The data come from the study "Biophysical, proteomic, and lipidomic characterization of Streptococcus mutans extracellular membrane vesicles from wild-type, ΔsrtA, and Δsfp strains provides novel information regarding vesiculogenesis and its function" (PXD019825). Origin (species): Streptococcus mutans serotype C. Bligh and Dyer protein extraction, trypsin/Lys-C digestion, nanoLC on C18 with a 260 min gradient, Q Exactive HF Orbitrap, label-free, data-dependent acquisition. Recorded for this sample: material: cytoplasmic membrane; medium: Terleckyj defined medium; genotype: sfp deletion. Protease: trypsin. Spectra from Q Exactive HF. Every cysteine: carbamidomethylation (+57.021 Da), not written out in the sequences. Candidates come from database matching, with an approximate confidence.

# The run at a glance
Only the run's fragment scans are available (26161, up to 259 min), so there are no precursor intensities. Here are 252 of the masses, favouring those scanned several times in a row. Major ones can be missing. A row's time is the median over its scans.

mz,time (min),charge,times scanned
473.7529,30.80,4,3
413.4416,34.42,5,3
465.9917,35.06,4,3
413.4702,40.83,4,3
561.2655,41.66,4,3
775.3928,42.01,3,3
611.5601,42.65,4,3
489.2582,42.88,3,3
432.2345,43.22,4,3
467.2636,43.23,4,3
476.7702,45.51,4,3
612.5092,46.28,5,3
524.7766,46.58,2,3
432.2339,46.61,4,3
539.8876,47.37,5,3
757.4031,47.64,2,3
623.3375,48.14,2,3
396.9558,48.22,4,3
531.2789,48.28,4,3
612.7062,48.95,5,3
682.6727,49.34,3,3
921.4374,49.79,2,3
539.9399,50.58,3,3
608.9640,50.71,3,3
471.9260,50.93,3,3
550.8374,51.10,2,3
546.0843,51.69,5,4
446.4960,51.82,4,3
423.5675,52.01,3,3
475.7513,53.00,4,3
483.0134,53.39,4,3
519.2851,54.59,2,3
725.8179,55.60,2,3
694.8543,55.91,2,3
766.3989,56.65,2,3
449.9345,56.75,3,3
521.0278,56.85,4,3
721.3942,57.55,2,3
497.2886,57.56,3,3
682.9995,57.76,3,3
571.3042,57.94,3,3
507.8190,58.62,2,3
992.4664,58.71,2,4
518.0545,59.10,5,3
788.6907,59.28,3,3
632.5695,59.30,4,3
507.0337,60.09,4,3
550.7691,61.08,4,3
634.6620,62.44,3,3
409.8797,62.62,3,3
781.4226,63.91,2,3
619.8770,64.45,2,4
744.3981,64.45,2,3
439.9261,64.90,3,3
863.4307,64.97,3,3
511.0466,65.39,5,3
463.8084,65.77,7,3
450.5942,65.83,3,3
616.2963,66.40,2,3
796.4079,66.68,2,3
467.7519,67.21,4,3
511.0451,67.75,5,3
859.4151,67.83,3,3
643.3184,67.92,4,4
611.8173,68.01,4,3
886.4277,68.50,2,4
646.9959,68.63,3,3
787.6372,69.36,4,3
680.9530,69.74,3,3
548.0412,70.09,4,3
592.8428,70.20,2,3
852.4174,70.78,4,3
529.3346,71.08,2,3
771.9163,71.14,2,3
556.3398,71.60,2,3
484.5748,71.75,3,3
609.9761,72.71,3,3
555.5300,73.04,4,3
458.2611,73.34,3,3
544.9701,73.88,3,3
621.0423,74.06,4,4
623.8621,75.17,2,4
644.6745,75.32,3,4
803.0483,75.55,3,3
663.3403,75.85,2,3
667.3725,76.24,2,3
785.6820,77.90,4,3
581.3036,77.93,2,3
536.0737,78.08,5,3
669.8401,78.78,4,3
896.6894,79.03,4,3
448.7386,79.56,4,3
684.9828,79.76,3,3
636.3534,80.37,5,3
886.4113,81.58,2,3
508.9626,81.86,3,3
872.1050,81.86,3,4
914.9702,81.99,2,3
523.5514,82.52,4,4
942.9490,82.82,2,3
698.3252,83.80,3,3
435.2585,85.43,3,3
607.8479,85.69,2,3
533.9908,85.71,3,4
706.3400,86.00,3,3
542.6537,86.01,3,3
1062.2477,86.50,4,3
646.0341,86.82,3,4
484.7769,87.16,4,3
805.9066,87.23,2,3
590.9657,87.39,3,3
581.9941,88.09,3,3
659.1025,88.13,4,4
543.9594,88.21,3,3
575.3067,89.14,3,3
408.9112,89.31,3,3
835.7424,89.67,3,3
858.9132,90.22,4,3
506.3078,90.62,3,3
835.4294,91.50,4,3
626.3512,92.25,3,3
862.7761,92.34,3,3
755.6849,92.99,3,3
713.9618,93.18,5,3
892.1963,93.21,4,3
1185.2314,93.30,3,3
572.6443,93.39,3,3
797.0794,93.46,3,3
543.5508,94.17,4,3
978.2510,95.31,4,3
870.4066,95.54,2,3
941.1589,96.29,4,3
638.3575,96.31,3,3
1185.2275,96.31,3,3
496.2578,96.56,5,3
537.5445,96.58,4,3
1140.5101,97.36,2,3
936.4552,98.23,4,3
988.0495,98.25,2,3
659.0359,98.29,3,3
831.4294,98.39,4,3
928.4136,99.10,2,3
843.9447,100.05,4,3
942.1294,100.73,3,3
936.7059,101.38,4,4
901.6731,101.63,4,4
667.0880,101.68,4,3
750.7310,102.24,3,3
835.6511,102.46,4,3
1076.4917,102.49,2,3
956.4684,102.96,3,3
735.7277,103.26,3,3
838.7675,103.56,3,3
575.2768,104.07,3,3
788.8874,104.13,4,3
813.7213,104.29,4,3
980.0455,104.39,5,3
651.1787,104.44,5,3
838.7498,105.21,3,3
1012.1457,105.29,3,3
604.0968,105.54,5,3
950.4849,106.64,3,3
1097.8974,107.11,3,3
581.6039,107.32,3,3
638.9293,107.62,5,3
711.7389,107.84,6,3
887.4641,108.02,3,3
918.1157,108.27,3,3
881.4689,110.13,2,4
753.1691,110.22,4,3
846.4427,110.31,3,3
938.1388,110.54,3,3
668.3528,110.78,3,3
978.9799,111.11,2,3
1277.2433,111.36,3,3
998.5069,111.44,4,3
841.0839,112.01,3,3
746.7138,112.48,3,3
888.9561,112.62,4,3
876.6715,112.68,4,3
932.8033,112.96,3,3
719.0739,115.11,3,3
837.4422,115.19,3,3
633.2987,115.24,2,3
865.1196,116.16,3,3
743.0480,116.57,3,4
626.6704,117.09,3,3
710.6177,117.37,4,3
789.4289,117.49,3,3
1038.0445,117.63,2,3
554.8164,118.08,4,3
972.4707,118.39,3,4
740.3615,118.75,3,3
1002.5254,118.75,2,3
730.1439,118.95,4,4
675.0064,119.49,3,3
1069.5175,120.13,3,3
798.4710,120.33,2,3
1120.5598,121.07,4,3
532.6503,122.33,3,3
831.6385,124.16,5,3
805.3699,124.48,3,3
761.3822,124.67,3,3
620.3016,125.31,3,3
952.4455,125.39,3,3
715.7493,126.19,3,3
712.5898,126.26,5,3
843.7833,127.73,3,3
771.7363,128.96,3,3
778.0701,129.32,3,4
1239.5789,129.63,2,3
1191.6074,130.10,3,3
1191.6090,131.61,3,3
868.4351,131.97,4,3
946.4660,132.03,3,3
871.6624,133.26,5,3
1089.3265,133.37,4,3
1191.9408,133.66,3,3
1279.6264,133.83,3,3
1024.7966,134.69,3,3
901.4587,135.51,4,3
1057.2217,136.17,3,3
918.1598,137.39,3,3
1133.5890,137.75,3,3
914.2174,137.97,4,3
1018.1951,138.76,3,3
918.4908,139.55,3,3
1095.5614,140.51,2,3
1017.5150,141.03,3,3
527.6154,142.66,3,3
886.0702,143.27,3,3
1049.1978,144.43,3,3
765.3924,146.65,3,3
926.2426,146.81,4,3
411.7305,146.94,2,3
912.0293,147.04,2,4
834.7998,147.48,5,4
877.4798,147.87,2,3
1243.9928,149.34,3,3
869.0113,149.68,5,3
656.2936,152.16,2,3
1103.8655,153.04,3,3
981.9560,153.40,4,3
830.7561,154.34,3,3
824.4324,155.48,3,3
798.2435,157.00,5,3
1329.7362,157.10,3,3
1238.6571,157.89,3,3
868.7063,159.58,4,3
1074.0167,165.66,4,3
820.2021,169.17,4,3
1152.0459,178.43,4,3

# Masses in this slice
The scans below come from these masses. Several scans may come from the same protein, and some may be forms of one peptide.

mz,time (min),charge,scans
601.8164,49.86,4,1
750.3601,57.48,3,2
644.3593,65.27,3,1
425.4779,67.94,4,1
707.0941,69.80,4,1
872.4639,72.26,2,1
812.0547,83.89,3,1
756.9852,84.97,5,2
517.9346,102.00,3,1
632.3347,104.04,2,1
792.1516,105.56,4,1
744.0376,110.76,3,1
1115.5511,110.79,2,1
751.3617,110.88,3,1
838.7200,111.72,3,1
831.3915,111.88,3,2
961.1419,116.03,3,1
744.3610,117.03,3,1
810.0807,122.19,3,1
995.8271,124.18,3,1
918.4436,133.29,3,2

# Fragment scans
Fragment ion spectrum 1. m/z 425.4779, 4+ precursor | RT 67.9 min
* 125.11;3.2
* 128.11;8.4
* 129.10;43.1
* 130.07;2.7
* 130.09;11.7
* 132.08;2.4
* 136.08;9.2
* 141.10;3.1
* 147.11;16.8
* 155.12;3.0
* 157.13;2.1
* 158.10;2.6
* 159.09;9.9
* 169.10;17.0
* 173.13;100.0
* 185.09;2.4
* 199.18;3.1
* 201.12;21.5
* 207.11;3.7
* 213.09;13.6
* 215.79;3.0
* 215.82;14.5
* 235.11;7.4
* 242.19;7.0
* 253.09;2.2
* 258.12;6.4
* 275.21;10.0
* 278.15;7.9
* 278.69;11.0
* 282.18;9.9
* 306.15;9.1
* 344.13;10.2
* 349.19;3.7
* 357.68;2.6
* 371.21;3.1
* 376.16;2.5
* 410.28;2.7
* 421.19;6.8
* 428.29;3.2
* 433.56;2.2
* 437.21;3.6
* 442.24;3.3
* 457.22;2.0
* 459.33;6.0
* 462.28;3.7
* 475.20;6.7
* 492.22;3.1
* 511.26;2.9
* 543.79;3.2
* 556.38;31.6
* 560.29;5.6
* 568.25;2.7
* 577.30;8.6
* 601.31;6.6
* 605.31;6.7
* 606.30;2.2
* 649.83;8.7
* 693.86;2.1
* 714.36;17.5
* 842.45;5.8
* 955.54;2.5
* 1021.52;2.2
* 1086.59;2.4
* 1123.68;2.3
Ranking:
1. SLLSPDMLKHDIAMK (confident)
From: Trigger factor (tig, Q8CWZ6)
Annotation: y1-H2O at 129.10 | y1-NH3 at 130.09 | y1 at 147.11 | a2 at 173.13 | internal-SP at 185.09 | b2 at 201.12 | internal-PD at 213.09 | internal-LK at 242.19 | internal-HD at 253.09 | y2 at 278.15 | internal-PDM at 344.13 | y3 at 349.19 | y6++ at 357.68 | y11+++ at 433.56 | internal-HDIA at 437.21 | y4 at 462.28 | y9++ at 543.79 | y5 at 577.30 | y10++ at 601.31 | y11++ at 649.83 | y6 at 714.36 | y7 at 842.45 | y8 at 955.54 | y9 at 1086.59

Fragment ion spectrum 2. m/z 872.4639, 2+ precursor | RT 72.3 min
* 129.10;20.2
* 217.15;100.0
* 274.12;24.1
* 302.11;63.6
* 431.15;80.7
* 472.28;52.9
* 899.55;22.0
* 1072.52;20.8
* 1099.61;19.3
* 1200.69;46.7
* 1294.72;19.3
Ranking:
1. DWEITAEVVTKPEVK (fairly confident)
From: Trigger factor (tig, Q8CWZ6)
Annotation: y1-H2O at 129.10 | a2 at 274.12 | b2 at 302.11 | b3 at 431.15 | y4 at 472.28 | y8 at 899.55 | y10 at 1099.61 | y11 at 1200.69

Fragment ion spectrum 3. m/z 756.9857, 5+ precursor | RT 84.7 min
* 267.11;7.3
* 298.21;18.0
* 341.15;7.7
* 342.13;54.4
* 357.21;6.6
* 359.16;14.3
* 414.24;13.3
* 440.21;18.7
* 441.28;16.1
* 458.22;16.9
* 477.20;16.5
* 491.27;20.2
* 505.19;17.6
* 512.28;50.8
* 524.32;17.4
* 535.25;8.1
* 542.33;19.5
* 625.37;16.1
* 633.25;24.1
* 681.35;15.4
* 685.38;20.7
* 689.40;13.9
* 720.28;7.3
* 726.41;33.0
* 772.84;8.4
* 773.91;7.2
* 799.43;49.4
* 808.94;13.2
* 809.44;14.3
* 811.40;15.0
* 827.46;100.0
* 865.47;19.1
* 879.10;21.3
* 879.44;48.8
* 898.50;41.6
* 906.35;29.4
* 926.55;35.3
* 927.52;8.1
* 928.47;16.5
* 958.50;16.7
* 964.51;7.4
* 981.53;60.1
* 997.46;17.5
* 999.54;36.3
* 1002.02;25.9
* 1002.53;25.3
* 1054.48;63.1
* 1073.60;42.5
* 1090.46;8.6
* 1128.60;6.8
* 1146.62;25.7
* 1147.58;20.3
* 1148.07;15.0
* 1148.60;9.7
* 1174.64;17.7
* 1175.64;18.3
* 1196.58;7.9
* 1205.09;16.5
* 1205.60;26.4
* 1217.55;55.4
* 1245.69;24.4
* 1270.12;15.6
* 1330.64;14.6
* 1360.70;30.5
Ranking:
1. AGETVKVNVTFPEDYQSADLAGKDATFVTTIHEVK (confident)
From: Trigger factor (tig, Q8CWZ6)
Annotation: internal-HE at 267.11 | b4-H2O at 341.15 | internal-PED at 342.13 | y3-H2O at 357.21 | b4 at 359.16 | y7++ at 414.24 | b5-H2O at 440.21 | internal-VKVN at 441.28 | b5 at 458.22 | b10-H2O++ at 491.27 | internal-PEDY at 505.19 | y4 at 512.28 | y5 at 625.37 | internal-PEDYQ at 633.25 | b7 at 685.38 | internal-PEDYQS at 720.28 | y6 at 726.41 | b8 at 799.43 | y15++ at 808.94 | y7-H2O at 809.44 | y7 at 827.46 | y16++ at 865.47 | y24+++ at 879.10 | y24+++ iso1 at 879.44 | b9 at 898.50 | y18++ at 958.50 | b10-H2O at 981.53 | b10 at 999.54 | y19++ at 1002.02 | y9 at 1073.60 | b11-H2O at 1128.60 | b11 at 1146.62 | y21++ at 1147.58 | y10 at 1174.64 | y10 iso1 at 1175.64 | y22-NH3++ at 1196.58 | y22++ at 1205.09 | y11 at 1245.69 | y12 at 1360.70
Probably mixed in: LALYGADYLMQEK (2+), giving b3 at 298.21 | y4 at 535.25 | y6 at 811.40 | y8 at 997.46 | y9 at 1054.48 | y10 at 1217.55 | y11 at 1330.64

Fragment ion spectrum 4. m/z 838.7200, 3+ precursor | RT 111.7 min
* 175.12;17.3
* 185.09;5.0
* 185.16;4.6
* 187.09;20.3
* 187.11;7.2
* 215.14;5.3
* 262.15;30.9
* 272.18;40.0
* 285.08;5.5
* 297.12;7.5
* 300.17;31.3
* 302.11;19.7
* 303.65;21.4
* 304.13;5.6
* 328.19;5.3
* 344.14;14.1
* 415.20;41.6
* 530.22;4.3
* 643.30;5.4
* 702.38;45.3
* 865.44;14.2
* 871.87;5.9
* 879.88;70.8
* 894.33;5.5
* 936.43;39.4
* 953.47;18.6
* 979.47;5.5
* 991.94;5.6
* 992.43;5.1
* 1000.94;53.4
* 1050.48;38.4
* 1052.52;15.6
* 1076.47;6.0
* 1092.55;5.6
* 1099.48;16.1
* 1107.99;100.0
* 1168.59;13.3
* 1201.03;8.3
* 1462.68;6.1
Ranking:
1. LWDVEIPEECELNYPTLESR, carrying a sodium ion in place of a proton (+21.982 Da) at an undetermined site (fairly confident)
From: Alpha-1,4 glucan phosphorylase (IGS65_001035, A0AAX1K3M9)
Annotation: y1 at 175.12 | internal-TL at 215.14 | y2 at 262.15 | a2 at 272.18 | b2 at 300.17 | internal-WD at 302.11 | internal-DVE at 344.14 | b3 at 415.20 | internal-WDVE at 530.22 | b5 at 643.30 | y6 at 702.38 | y7 at 865.44 | y14++ at 879.88 | y15++ at 936.43 | y8 at 979.47 | y16-H2O++ at 991.94 | y16-NH3++ at 992.43 | y16++ at 1000.94 | y17++ at 1050.48 | y9 at 1092.55 | y18-NH3++ at 1099.48 | y18++ at 1107.99 | y19++ at 1201.03

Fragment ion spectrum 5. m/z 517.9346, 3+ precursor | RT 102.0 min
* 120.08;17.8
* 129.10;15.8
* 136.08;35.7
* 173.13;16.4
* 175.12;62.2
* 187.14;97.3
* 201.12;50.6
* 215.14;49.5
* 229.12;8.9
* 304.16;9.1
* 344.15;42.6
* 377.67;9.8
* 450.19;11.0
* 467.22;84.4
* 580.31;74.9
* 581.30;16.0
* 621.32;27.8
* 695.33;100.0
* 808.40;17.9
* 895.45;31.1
Ranking:
1. TILDDVSLDIYER (confident)
From: ABC transporter ATP-binding protein (IGS65_001430, A0AAX1K469)
Annotation: imm Y at 136.08 | internal-SL-CO at 173.13 | y1 at 175.12 | a2 at 187.14 | internal-SL at 201.12 | b2 at 215.14 | internal-LD at 229.12 | y2 at 304.16 | internal-LDD at 344.15 | y3-NH3 at 450.19 | y3 at 467.22 | y4 at 580.31 | y5 at 695.33 | y7 at 895.45

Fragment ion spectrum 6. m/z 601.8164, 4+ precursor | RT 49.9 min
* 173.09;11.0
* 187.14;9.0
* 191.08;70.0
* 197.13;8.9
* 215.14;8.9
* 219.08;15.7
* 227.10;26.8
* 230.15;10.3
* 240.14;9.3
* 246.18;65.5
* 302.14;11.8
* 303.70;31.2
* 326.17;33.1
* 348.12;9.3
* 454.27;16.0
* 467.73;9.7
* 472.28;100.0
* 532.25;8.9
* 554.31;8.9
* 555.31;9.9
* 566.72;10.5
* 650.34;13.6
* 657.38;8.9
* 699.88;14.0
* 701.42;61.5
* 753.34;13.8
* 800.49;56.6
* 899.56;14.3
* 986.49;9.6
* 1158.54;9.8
Ranking:
1. SMEKGKDWEITAEVVTKPEVK (fairly confident)
From: Trigger factor (tig, Q8CWZ6)
Annotation: internal-TA at 173.09 | internal-IT-CO at 187.14 | a2 at 191.08 | internal-IT-H2O at 197.13 | internal-IT at 215.14 | b2 at 219.08 | internal-PE at 227.10 | internal-TK at 230.15 | y2 at 246.18 | internal-PEV at 326.17 | b3 at 348.12 | y4-H2O at 454.27 | y4 at 472.28 | y12++ at 657.38 | y6 at 701.42 | b13++ at 753.34 | y7 at 800.49 | y8 at 899.56

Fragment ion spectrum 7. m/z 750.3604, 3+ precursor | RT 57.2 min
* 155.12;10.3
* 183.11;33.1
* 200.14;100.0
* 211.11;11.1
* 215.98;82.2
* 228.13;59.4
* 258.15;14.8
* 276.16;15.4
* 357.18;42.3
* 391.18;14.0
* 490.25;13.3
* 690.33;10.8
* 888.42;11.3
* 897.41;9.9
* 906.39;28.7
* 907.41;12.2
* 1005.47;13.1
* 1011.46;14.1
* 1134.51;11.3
Ranking:
1. NLEVSVEESKEVTDAEVDEK (confident)
From: Trigger factor (tig, Q8CWZ6)
Annotation: a2 at 200.14 | b2-NH3 at 211.11 | b2 at 228.13 | y2-H2O at 258.15 | y2 at 276.16 | b3 at 357.18 | y3 at 391.18 | y4 at 490.25 | y6 at 690.33 | y16-H2O++ at 888.42 | y16++ at 897.41 | y8 at 906.39 | y9 at 1005.47 | y18++ at 1011.46 | y10 at 1134.51

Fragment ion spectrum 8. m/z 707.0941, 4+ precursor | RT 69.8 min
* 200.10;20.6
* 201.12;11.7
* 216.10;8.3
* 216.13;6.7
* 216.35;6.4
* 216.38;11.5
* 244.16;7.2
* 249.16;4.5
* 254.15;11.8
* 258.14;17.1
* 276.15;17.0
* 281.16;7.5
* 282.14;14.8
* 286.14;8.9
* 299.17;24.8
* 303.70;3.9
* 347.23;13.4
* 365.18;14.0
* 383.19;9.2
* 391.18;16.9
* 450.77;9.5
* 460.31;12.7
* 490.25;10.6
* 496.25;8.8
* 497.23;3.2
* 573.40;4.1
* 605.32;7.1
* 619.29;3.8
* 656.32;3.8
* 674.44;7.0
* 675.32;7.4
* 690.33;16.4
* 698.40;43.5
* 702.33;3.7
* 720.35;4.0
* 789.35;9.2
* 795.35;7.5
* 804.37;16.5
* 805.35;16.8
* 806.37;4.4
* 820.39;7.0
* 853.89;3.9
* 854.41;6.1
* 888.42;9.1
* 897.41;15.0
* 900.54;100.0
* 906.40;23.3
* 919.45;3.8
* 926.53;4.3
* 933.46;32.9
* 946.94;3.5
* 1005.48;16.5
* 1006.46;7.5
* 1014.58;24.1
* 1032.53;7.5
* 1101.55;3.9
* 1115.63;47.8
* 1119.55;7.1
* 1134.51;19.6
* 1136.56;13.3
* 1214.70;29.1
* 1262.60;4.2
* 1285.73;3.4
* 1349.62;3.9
Against scan 7, this peptide measures about 576.29 Da heavier. The peaks in common include scan 7's y2, y3, y4, y6, y8, y9, y10 and y16++. Shifted by that mass: that scan's b3 to 933.46 (b8 here).
Ranking:
1. LGDYKNLEVSVEESKEVTDAEVDEK (confident)
From: Trigger factor (tig, Q8CWZ6)
Annotation: a3 at 258.14 | y2 at 276.15 | b3 at 286.14 | y3 at 391.18 | y4 at 490.25 | y5 at 619.29 | y12++ at 675.32 | y6 at 690.33 | y14-H2O++ at 795.35 | y14++ at 804.37 | y7 at 805.35 | y15++ at 853.89 | y16-H2O++ at 888.42 | y16++ at 897.41 | y8 at 906.40 | b8 at 933.46 | y17++ at 946.94 | y9 at 1005.48 | b9 at 1032.53 | b10-H2O at 1101.55 | b10 at 1119.55 | y10 at 1134.51 | y11 at 1262.60 | y12 at 1349.62
Probably mixed in: QAVTNPETILSIK (2+), giving b2 at 200.10 | b3 at 299.17 | y3 at 347.23 | y4 at 460.31 | y5 at 573.40 | y6 at 674.44 | y8 at 900.54 | y9 at 1014.58 | y10 at 1115.63 | y11 at 1214.70 | y12 at 1285.73

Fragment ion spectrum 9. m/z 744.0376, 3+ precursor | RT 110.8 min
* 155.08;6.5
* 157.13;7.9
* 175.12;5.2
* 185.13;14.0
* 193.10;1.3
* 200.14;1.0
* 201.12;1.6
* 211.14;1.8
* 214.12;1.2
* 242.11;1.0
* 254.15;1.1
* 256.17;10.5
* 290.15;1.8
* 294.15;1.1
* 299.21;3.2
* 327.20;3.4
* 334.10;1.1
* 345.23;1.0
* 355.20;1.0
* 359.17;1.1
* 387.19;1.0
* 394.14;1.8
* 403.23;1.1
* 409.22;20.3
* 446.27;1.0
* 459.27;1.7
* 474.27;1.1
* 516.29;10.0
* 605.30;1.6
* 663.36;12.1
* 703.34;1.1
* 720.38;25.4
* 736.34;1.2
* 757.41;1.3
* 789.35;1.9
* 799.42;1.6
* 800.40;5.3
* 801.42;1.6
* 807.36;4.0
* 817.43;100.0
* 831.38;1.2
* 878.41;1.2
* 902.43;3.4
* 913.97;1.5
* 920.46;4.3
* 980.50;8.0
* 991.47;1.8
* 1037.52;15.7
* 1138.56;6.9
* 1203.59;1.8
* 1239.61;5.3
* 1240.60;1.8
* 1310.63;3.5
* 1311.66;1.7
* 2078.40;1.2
Ranking:
1. LAAAFMDSLATTGYPGFGNGLR (confident)
From: Alpha-1,4 glucan phosphorylase (IGS65_001035, A0AAX1K3M9)
Annotation: internal-PG at 155.08 | a2 at 157.13 | y1 at 175.12 | b2 at 185.13 | internal-SL at 201.12 | internal-AAA at 214.12 | b3 at 256.17 | internal-AAF at 290.15 | a4 at 299.21 | b4 at 327.20 | internal-MDS at 334.10 | y3 at 345.23 | internal-PGFG at 359.17 | internal-DSLA at 387.19 | internal-FMD at 394.14 | y8++ at 409.22 | a5 at 446.27 | y4 at 459.27 | b5 at 474.27 | y5 at 516.29 | b6 at 605.30 | y6 at 663.36 | y7 at 720.38 | b8-H2O at 789.35 | y8-NH3 at 800.40 | b8 at 807.36 | y8 at 817.43 | b9-H2O at 902.43 | b9 at 920.46 | y9 at 980.50 | y10 at 1037.52 | y11 at 1138.56 | y12 at 1239.61 | y13 at 1310.63

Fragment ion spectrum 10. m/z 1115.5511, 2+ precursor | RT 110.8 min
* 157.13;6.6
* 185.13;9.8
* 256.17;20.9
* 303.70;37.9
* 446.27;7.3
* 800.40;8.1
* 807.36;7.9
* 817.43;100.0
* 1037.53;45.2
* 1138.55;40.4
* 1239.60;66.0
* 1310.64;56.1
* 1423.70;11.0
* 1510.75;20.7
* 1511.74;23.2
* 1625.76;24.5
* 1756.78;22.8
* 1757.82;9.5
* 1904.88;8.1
Same neutral mass as scan 9, at another charge and at about the same time. Shared peaks include that scan's b2, b3, b8, y8, y10, y11, y12 and y13.
Ranking:
1. LAAAFMDSLATTGYPGFGNGLR (fairly confident)
From: Alpha-1,4 glucan phosphorylase (IGS65_001035, A0AAX1K3M9)
Annotation: a2 at 157.13 | b2 at 185.13 | b3 at 256.17 | y8-NH3 at 800.40 | b8 at 807.36 | y8 at 817.43 | y10 at 1037.53 | y11 at 1138.55 | y12 at 1239.60 | y13 at 1310.64 | y14 at 1423.70 | b15 at 1510.75 | b15 iso1 at 1511.74 | y16 at 1625.76

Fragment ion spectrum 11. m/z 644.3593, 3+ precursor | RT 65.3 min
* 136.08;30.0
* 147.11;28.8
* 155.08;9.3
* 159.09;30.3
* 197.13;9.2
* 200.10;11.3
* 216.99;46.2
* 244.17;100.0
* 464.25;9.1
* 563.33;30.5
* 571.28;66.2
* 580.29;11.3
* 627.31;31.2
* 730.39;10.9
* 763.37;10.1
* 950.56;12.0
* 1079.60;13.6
Ranking:
1. RPELLLLDEHTAALDPK (fairly confident)
From: ABC transporter ATP-binding protein (IGS65_001430, A0AAX1K469)
Annotation: y1 at 147.11 | y2 at 244.17 | b13++ at 730.39 | b8 at 950.56 | b9 at 1079.60

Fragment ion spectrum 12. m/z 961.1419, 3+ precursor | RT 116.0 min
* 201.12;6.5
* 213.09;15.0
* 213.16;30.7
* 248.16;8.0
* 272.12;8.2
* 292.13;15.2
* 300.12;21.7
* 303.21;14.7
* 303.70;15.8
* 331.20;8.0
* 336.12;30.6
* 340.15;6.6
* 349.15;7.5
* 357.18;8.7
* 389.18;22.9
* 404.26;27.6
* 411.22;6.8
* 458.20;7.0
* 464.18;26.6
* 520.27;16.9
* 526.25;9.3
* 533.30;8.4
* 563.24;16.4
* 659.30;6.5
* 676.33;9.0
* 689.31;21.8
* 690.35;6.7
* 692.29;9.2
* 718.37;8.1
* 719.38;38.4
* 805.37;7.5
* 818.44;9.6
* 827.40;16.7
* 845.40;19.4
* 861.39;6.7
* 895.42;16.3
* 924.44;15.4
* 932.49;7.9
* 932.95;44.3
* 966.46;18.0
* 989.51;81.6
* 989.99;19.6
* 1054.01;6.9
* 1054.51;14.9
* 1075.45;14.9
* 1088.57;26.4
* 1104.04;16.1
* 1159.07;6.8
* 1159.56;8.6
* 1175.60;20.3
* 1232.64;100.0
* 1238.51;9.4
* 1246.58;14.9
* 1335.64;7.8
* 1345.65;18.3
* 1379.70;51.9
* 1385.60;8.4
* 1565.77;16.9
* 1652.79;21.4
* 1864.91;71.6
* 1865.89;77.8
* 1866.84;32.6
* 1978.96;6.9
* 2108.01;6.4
Ranking:
1. IVDGYQVELPDSWFGSVGNVWETRK (confident)
From: Alpha-1,4 glucan phosphorylase (IGS65_001035, A0AAX1K3M9)
Annotation: internal-PD at 213.09 | b2 at 213.16 | internal-VDG at 272.12 | internal-YQ at 292.13 | internal-PDS at 300.12 | y2 at 303.21 | internal-DGY at 336.12 | internal-GYQ at 349.15 | internal-QVE at 357.18 | y3 at 404.26 | internal-DGYQ at 464.18 | y4 at 533.30 | b6-NH3 at 659.30 | b6 at 676.33 | y12++ at 690.35 | y5 at 719.38 | y6 at 818.44 | y16-NH3++ at 924.44 | y7 at 932.49 | y16++ at 932.95 | y8 at 989.51 | y18++ at 1054.01 | y9 at 1088.57 | y20-NH3++ at 1159.07 | y10 at 1175.60 | y11 at 1232.64 | y12 at 1379.70 | y13 at 1565.77 | y14 at 1652.79 | y16 at 1864.91

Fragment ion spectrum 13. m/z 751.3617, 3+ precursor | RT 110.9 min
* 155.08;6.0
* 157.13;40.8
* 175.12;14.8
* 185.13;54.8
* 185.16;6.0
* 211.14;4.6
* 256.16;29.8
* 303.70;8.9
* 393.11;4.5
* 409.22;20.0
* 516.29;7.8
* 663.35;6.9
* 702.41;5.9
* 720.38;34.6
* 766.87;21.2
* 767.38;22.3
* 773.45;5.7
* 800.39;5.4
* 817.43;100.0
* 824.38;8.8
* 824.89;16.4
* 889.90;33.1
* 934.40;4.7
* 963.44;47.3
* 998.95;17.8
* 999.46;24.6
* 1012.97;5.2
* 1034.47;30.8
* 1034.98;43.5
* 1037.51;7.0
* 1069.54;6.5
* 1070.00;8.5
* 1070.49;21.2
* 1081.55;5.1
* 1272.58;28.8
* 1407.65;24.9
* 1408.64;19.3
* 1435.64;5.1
Relative to scan 9, this peptide measures about 21.97 Da heavier. Shared peaks include scan 9's b3, y1, y5, y6, y7, y8, y8++ and y10.
Ranking:
1. LAAAFMDSLATTGYPGFGNGLR + a sodium ion in place of a proton (+21.982 Da) (site open) (fairly confident)
From: Alpha-1,4 glucan phosphorylase (IGS65_001035, A0AAX1K3M9)
Annotation: internal-PG at 155.08 | a2 at 157.13 | y1 at 175.12 | b2 at 185.13 | b3 at 256.16 | y8++ at 409.22 | y5 at 516.29 | y6 at 663.35 | y7 at 720.38 | y8-NH3 at 800.39 | y8 at 817.43 | y16++ at 824.38 | y16++ iso1 at 824.89 | y17++ at 889.90 | y18++ at 963.44 | y19++ at 998.95 | y20++ at 1034.47 | y20++ iso1 at 1034.98 | y10 at 1037.51 | y21++ at 1070.00 | y21++ iso1 at 1070.49 | b13 at 1272.58 | a14 at 1407.65 | b14 at 1435.64

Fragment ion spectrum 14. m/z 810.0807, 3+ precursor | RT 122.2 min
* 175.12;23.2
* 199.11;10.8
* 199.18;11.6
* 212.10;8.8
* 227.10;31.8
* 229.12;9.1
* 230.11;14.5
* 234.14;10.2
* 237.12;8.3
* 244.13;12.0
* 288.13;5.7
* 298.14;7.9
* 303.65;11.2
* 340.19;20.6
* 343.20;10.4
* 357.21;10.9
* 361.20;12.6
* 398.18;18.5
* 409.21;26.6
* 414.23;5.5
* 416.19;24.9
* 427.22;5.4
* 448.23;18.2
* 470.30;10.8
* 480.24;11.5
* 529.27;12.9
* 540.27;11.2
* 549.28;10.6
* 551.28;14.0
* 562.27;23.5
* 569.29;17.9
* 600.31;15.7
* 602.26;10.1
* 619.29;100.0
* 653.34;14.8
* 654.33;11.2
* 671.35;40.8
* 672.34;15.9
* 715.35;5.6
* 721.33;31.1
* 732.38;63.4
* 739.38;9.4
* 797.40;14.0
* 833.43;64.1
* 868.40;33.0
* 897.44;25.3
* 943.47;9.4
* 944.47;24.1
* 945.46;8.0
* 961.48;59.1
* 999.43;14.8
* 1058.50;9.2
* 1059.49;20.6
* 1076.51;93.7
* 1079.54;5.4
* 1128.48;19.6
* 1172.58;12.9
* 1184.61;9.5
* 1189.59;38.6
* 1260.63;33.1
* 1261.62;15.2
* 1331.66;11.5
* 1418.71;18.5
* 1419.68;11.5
Ranking:
1. WTQIAAPELSAALDQTIGNSWR (confident)
From: Alpha-1,4 glucan phosphorylase (IGS65_001035, A0AAX1K3M9)
Annotation: y1 at 175.12 | internal-PE-CO at 199.11 | internal-TQ-H2O at 212.10 | internal-PE at 227.10 | internal-LD at 229.12 | internal-TQ at 230.11 | b2 at 288.13 | internal-PEL at 340.19 | internal-TQI at 343.20 | y2 at 361.20 | b3-H2O at 398.18 | internal-TQIA at 414.23 | b3 at 416.19 | internal-PELS at 427.22 | y3 at 448.23 | b4 at 529.27 | y4 at 562.27 | internal-PELSAA at 569.29 | b5 at 600.31 | y5-NH3 at 602.26 | y5 at 619.29 | b6-H2O at 653.34 | b6-NH3 at 654.33 | b6 at 671.35 | y6-NH3 at 715.35 | y6 at 732.38 | y7 at 833.43 | b8 at 897.44 | y8-H2O at 943.47 | y8-NH3 at 944.47 | y8 at 961.48 | y9-H2O at 1058.50 | y9-NH3 at 1059.49 | y9 at 1076.51 | b10-H2O at 1079.54 | y10-NH3 at 1172.58 | y10 at 1189.59 | y11 at 1260.63 | y12 at 1331.66 | y13 at 1418.71

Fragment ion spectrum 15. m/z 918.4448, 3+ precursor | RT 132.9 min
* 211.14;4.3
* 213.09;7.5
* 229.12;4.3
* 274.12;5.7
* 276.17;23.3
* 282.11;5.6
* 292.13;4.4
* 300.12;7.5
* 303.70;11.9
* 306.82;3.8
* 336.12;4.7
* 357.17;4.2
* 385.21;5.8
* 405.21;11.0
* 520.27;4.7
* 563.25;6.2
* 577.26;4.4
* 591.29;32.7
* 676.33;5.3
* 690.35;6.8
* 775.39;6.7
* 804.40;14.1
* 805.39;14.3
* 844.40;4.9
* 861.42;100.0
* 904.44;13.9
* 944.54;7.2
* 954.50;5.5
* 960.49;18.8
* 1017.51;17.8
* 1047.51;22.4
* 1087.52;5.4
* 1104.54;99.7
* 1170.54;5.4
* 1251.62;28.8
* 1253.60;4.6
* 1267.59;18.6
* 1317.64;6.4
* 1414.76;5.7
Against scan 12, this peptide measures about 128.09 Da lighter. Recurring here: scan 12's b6. Shifted by that mass: that scan's y3 to 276.17 (y2 here), y4 to 405.21 (y3 here), y5 to 591.29 (y4 here), y6 to 690.35 (y5 here), y7 to 804.40 (y6 here).
Ranking:
1. IVDGYQVELPDSWFGSVGNVWETR (confident)
From: Alpha-1,4 glucan phosphorylase (IGS65_001035, A0AAX1K3M9)
Annotation: internal-LP at 211.14 | internal-PD at 213.09 | internal-VE at 229.12 | internal-SW at 274.12 | y2 at 276.17 | internal-PDS-H2O at 282.11 | internal-YQ at 292.13 | internal-PDS at 300.12 | internal-DGY at 336.12 | internal-QVE at 357.17 | b4 at 385.21 | y3 at 405.21 | y4 at 591.29 | b6 at 676.33 | y5 at 690.35 | b7 at 775.39 | y6 at 804.40 | y7-NH3 at 844.40 | y7 at 861.42 | b8 at 904.44 | y8 at 960.49 | b9 at 1017.51 | y9 at 1047.51 | y10-NH3 at 1087.52 | y10 at 1104.54 | y11 at 1251.62

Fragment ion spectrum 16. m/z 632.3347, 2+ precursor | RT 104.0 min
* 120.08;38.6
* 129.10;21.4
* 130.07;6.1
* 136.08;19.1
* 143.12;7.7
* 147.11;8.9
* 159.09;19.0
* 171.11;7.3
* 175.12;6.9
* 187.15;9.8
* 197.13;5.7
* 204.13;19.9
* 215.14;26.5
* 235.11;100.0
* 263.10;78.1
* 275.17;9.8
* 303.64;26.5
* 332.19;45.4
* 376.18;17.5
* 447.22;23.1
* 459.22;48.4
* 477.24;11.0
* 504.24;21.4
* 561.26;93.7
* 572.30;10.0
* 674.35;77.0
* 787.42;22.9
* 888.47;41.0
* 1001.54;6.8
Ranking:
1. DFLTILGGN[+0.9840]GAGK (confident)
From: ABC transporter ATP-binding protein (IGS65_001430, A0AAX1K469)
Annotation: imm F at 120.08 | y1-H2O at 129.10 | internal-LG-CO at 143.12 | y1 at 147.11 | internal-LG at 171.11 | internal-LT-CO at 187.15 | internal-LT-H2O at 197.13 | y2 at 204.13 | internal-LT at 215.14 | a2 at 235.11 | b2 at 263.10 | y3 at 275.17 | y4 at 332.19 | b3 at 376.18 | y5 at 447.22 | b4-H2O at 459.22 | b4 at 477.24 | y6 at 504.24 | y7 at 561.26 | b5-H2O at 572.30 | y8 at 674.35 | y9 at 787.42 | y10 at 888.47

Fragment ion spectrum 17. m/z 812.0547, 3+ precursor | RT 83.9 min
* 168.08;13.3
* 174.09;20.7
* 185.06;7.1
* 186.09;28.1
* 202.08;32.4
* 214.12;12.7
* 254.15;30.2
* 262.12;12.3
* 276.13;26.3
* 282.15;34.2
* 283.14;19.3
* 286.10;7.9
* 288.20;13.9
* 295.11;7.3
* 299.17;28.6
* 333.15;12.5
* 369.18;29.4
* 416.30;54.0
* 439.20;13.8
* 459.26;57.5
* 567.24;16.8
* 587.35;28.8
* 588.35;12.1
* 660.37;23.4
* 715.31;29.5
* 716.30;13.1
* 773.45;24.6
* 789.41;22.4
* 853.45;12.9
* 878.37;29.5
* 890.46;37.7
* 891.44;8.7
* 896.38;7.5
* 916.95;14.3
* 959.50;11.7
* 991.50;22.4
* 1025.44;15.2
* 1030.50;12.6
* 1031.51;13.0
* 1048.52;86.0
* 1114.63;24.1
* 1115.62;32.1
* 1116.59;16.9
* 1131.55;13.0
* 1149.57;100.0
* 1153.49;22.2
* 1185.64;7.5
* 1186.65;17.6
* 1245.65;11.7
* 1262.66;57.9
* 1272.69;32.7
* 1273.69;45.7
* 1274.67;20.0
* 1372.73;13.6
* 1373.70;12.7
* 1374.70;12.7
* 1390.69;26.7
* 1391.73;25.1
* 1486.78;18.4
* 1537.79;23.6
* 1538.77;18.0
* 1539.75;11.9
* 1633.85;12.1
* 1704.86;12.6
Ranking:
1. QGISSEMYFQLTGTTEEDLRK at M+1 (leaning)
2. QGISSEMYFQ[+0.9840]LTGTTEEDLRK (doubtful)
Either deamidation, or the instrument picked a heavier isotope.
From: Trigger factor (tig, Q8CWZ6)
Annotation (best match): b2-H2O at 168.08 | b2 at 186.09 | internal-FQ at 276.13 | b3-NH3 at 282.15 | internal-MY at 295.11 | b3 at 299.17 | b4-NH3 at 369.18 | y3 at 416.30 | internal-YFQ at 439.20 | y5 at 660.37 | b7-H2O at 715.31 | b7-NH3 at 716.30 | y6 at 789.41 | b8-H2O at 878.37 | y7 at 890.46 | b8 at 896.38 | y8 at 991.50 | b9-H2O at 1025.44 | y9-NH3 at 1031.51 | y9 at 1048.52 | y10 at 1149.57 | b10-H2O at 1153.49 | y11 at 1262.66 | y12-NH3 at 1373.70 | y12-NH3 iso1 at 1374.70 | y13 at 1537.79

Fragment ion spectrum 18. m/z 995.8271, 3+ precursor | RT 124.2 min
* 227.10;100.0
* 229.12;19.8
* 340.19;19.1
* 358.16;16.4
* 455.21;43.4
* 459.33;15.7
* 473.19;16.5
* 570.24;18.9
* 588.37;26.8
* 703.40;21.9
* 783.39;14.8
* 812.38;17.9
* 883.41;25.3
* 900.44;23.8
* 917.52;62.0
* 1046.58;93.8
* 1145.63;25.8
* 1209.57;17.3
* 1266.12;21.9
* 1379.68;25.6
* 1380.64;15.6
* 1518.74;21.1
Ranking:
1. EVPELDDELAKDIDEEVETLDELKAK (fairly confident)
From: Trigger factor (tig, Q8CWZ6)
Annotation: internal-PE at 227.10 | b2 at 229.12 | internal-PEL at 340.19 | internal-ELD at 358.16 | b4 at 455.21 | y4 at 459.33 | internal-ELDD at 473.19 | internal-PELDD at 570.24 | y5 at 588.37 | y6 at 703.40 | y8 at 917.52 | y9 at 1046.58 | y10 at 1145.63 | y22++ at 1266.12 | y13 at 1518.74

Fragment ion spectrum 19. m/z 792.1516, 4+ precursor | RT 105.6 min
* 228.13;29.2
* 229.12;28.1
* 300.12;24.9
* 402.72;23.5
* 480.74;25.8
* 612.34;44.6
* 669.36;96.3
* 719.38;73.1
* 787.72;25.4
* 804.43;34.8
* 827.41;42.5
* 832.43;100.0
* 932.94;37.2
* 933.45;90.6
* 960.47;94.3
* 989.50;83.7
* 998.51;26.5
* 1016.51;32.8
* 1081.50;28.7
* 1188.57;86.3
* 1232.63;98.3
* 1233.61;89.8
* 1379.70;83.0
Against scan 12, this peptide measures about 284.17 Da heavier. The peaks in common include scan 12's y5, y8, y11, y12 and y16++.
Ranking:
1. QRIVDGYQVELPDSWFGSVGNVWETRK (fairly confident)
From: Alpha-1,4 glucan phosphorylase (IGS65_001035, A0AAX1K3M9)
Annotation: internal-QV at 228.13 | internal-VE at 229.12 | internal-PDS at 300.12 | b8++ at 480.74 | b5 at 612.34 | b6 at 669.36 | y5 at 719.38 | a7 at 804.43 | b7 at 832.43 | y16++ at 932.94 | b8 at 960.47 | y8 at 989.50 | b10 at 1188.57 | y11 at 1232.63 | y12 at 1379.70

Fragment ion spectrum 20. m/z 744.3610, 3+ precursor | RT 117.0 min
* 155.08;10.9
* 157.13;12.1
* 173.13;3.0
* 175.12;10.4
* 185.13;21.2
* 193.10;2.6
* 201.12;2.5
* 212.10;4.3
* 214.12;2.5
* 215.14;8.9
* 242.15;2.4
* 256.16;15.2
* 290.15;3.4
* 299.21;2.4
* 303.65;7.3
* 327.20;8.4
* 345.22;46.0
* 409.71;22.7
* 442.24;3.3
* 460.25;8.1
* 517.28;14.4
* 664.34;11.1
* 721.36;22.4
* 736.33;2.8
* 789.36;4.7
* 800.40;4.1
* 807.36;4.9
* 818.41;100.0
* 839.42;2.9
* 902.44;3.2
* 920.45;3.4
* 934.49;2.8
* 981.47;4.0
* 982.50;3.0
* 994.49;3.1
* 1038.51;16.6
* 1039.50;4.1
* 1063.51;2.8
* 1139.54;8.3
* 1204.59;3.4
Compared with scan 9, this peptide measures about 0.97 Da heavier. Shared peaks include that scan's b2, b3, b4, b8, b9, y1 and y3. Moved by the same mass, divided by the ion's charge: scan 9's y6 to 664.34, y7 to 721.36, y8 to 818.41, y8++ to 409.71, y9 to 981.47.
Ranking:
1. LAAAFMDSLATTGYPGFGN[+0.9840]GLR (confident)
From: Alpha-1,4 glucan phosphorylase (IGS65_001035, A0AAX1K3M9)
Annotation: internal-PG at 155.08 | a2 at 157.13 | internal-SL-CO at 173.13 | y1 at 175.12 | b2 at 185.13 | internal-SL at 201.12 | internal-AAA at 214.12 | b3 at 256.16 | internal-AAF at 290.15 | a4 at 299.21 | b4 at 327.20 | y3 at 345.22 | y8++ at 409.71 | y4-H2O at 442.24 | y4 at 460.25 | y5 at 517.28 | y6 at 664.34 | y7 at 721.36 | b8-H2O at 789.36 | b8 at 807.36 | y8 at 818.41 | b9-H2O at 902.44 | b9 at 920.45 | y9 at 981.47 | y10 at 1038.51 | y11 at 1139.54

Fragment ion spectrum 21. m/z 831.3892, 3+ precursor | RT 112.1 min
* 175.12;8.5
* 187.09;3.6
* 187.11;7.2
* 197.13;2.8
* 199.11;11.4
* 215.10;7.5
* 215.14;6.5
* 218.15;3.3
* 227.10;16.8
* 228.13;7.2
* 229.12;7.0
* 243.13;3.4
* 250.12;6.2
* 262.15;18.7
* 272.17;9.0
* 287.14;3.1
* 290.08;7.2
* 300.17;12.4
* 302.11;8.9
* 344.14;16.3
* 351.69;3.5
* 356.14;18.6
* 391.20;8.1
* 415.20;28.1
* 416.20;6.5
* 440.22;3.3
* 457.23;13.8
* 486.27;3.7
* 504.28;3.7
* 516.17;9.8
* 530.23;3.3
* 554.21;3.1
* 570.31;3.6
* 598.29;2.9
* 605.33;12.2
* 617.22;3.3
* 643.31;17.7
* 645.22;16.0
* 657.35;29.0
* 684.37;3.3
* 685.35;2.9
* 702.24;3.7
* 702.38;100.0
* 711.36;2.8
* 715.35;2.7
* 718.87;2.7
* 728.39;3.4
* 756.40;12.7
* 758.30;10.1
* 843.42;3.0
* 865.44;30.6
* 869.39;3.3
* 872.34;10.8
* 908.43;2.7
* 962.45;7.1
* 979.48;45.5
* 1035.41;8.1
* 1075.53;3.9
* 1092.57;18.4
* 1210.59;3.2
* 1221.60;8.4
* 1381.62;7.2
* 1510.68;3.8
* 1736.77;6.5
Relative to scan 4, the neutral mass is about 21.99 Da lighter. The peaks in common include that scan's b3, b5, y1, y2, y6, y7, y8 and y9.
Ranking:
1. LWDVEIPEECELNYPTLESR (confident)
From: Alpha-1,4 glucan phosphorylase (IGS65_001035, A0AAX1K3M9)
Annotation: y1 at 175.12 | internal-DV-CO at 187.11 | internal-TL-H2O at 197.13 | internal-PT at 199.11 | internal-DV at 215.10 | internal-TL at 215.14 | internal-PE at 227.10 | internal-LN at 228.13 | internal-VE at 229.12 | internal-EI at 243.13 | y2 at 262.15 | a2 at 272.17 | internal-EC at 290.08 | b2 at 300.17 | internal-WD at 302.11 | internal-DVE at 344.14 | y6++ at 351.69 | internal-PEE at 356.14 | y3 at 391.20 | b3 at 415.20 | internal-DVEI at 457.23 | y4-H2O at 486.27 | y4 at 504.28 | internal-PEEC at 516.17 | internal-WDVE at 530.23 | y5 at 605.33 | b5 at 643.31 | internal-PEECE at 645.22 | y6-H2O at 684.37 | y6-NH3 at 685.35 | y6 at 702.38 | b6 at 756.40 | internal-PEECEL at 758.30 | y7 at 865.44 | y8-NH3 at 962.45 | y8 at 979.48 | y9-NH3 at 1075.53 | y9 at 1092.57 | y10 at 1221.60 | y11 at 1381.62 | y12 at 1510.68 | y14 at 1736.77

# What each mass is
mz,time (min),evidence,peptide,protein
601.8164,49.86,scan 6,SMEKGKDWEITAEVVTKPEVK,tig
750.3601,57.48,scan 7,NLEVSVEESKEVTDAEVDEK,tig
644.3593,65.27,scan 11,RPELLLLDEHTAALDPK,ABC transporter ATP-binding protein (A0AAX1K469)
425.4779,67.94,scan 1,SLLSPDMLKHDIAMK,tig
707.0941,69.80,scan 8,LGDYKNLEVSVEESKEVTDAEVDEK,tig
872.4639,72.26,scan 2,DWEITAEVVTKPEVK,tig
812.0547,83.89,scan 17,QGISSEMYFQLTGTTEEDLRK at M+1 (uncertain),tig
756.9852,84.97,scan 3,AGETVKVNVTFPEDYQSADLAGKDATFVTTIHEVK,tig
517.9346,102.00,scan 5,TILDDVSLDIYER,ABC transporter ATP-binding protein (A0AAX1K469)
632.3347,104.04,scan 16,DFLTILGGN[+0.9840]GAGK,ABC transporter ATP-binding protein (A0AAX1K469)
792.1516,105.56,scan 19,QRIVDGYQVELPDSWFGSVGNVWETRK,"Alpha-1,4 glucan phosphorylase (A0AAX1K3M9)"
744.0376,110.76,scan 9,LAAAFMDSLATTGYPGFGNGLR,"Alpha-1,4 glucan phosphorylase (A0AAX1K3M9)"
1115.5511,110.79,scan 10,LAAAFMDSLATTGYPGFGNGLR,"Alpha-1,4 glucan phosphorylase (A0AAX1K3M9)"
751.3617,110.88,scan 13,LAAAFMDSLATTGYPGFGNGLR with a sodium ion in place of a proton (+21.982 Da) (unlocalised),"Alpha-1,4 glucan phosphorylase (A0AAX1K3M9)"
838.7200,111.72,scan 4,"LWDVEIPEECELNYPTLESR plus a sodium ion in place of a proton (+21.982 Da), site not determined","Alpha-1,4 glucan phosphorylase (A0AAX1K3M9)"
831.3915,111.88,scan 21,LWDVEIPEECELNYPTLESR,"Alpha-1,4 glucan phosphorylase (A0AAX1K3M9)"
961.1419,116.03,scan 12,IVDGYQVELPDSWFGSVGNVWETRK,"Alpha-1,4 glucan phosphorylase (A0AAX1K3M9)"
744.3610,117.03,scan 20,LAAAFMDSLATTGYPGFGN[+0.9840]GLR,"Alpha-1,4 glucan phosphorylase (A0AAX1K3M9)"
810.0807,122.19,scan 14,WTQIAAPELSAALDQTIGNSWR,"Alpha-1,4 glucan phosphorylase (A0AAX1K3M9)"
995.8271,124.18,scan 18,EVPELDDELAKDIDEEVETLDELKAK,tig
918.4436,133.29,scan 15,IVDGYQVELPDSWFGSVGNVWETR,"Alpha-1,4 glucan phosphorylase (A0AAX1K3M9)"

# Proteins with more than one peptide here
- Scans 1, 2, 3, 6, 7, 8, 17 and 18: 8 peptides of Trigger factor (tig, Q8CWZ6). These scans cover residues 97-142, 209-243, 246-271, 328-348 and 400-414 of its 427 residues.
- Scans 4, 9, 10, 12, 13, 14, 15, 19, 20 and 21: 6 peptides of Alpha-1,4 glucan phosphorylase (IGS65_001035, A0AAX1K3M9). These scans cover residues 120-141, 149-175, 230-249 and 459-480 of its 798 residues.
- Scans 5, 11 and 16: 3 peptides of ABC transporter ATP-binding protein (IGS65_001430, A0AAX1K469). These scans cover residues 23-48 and 169-185 of its 252 residues.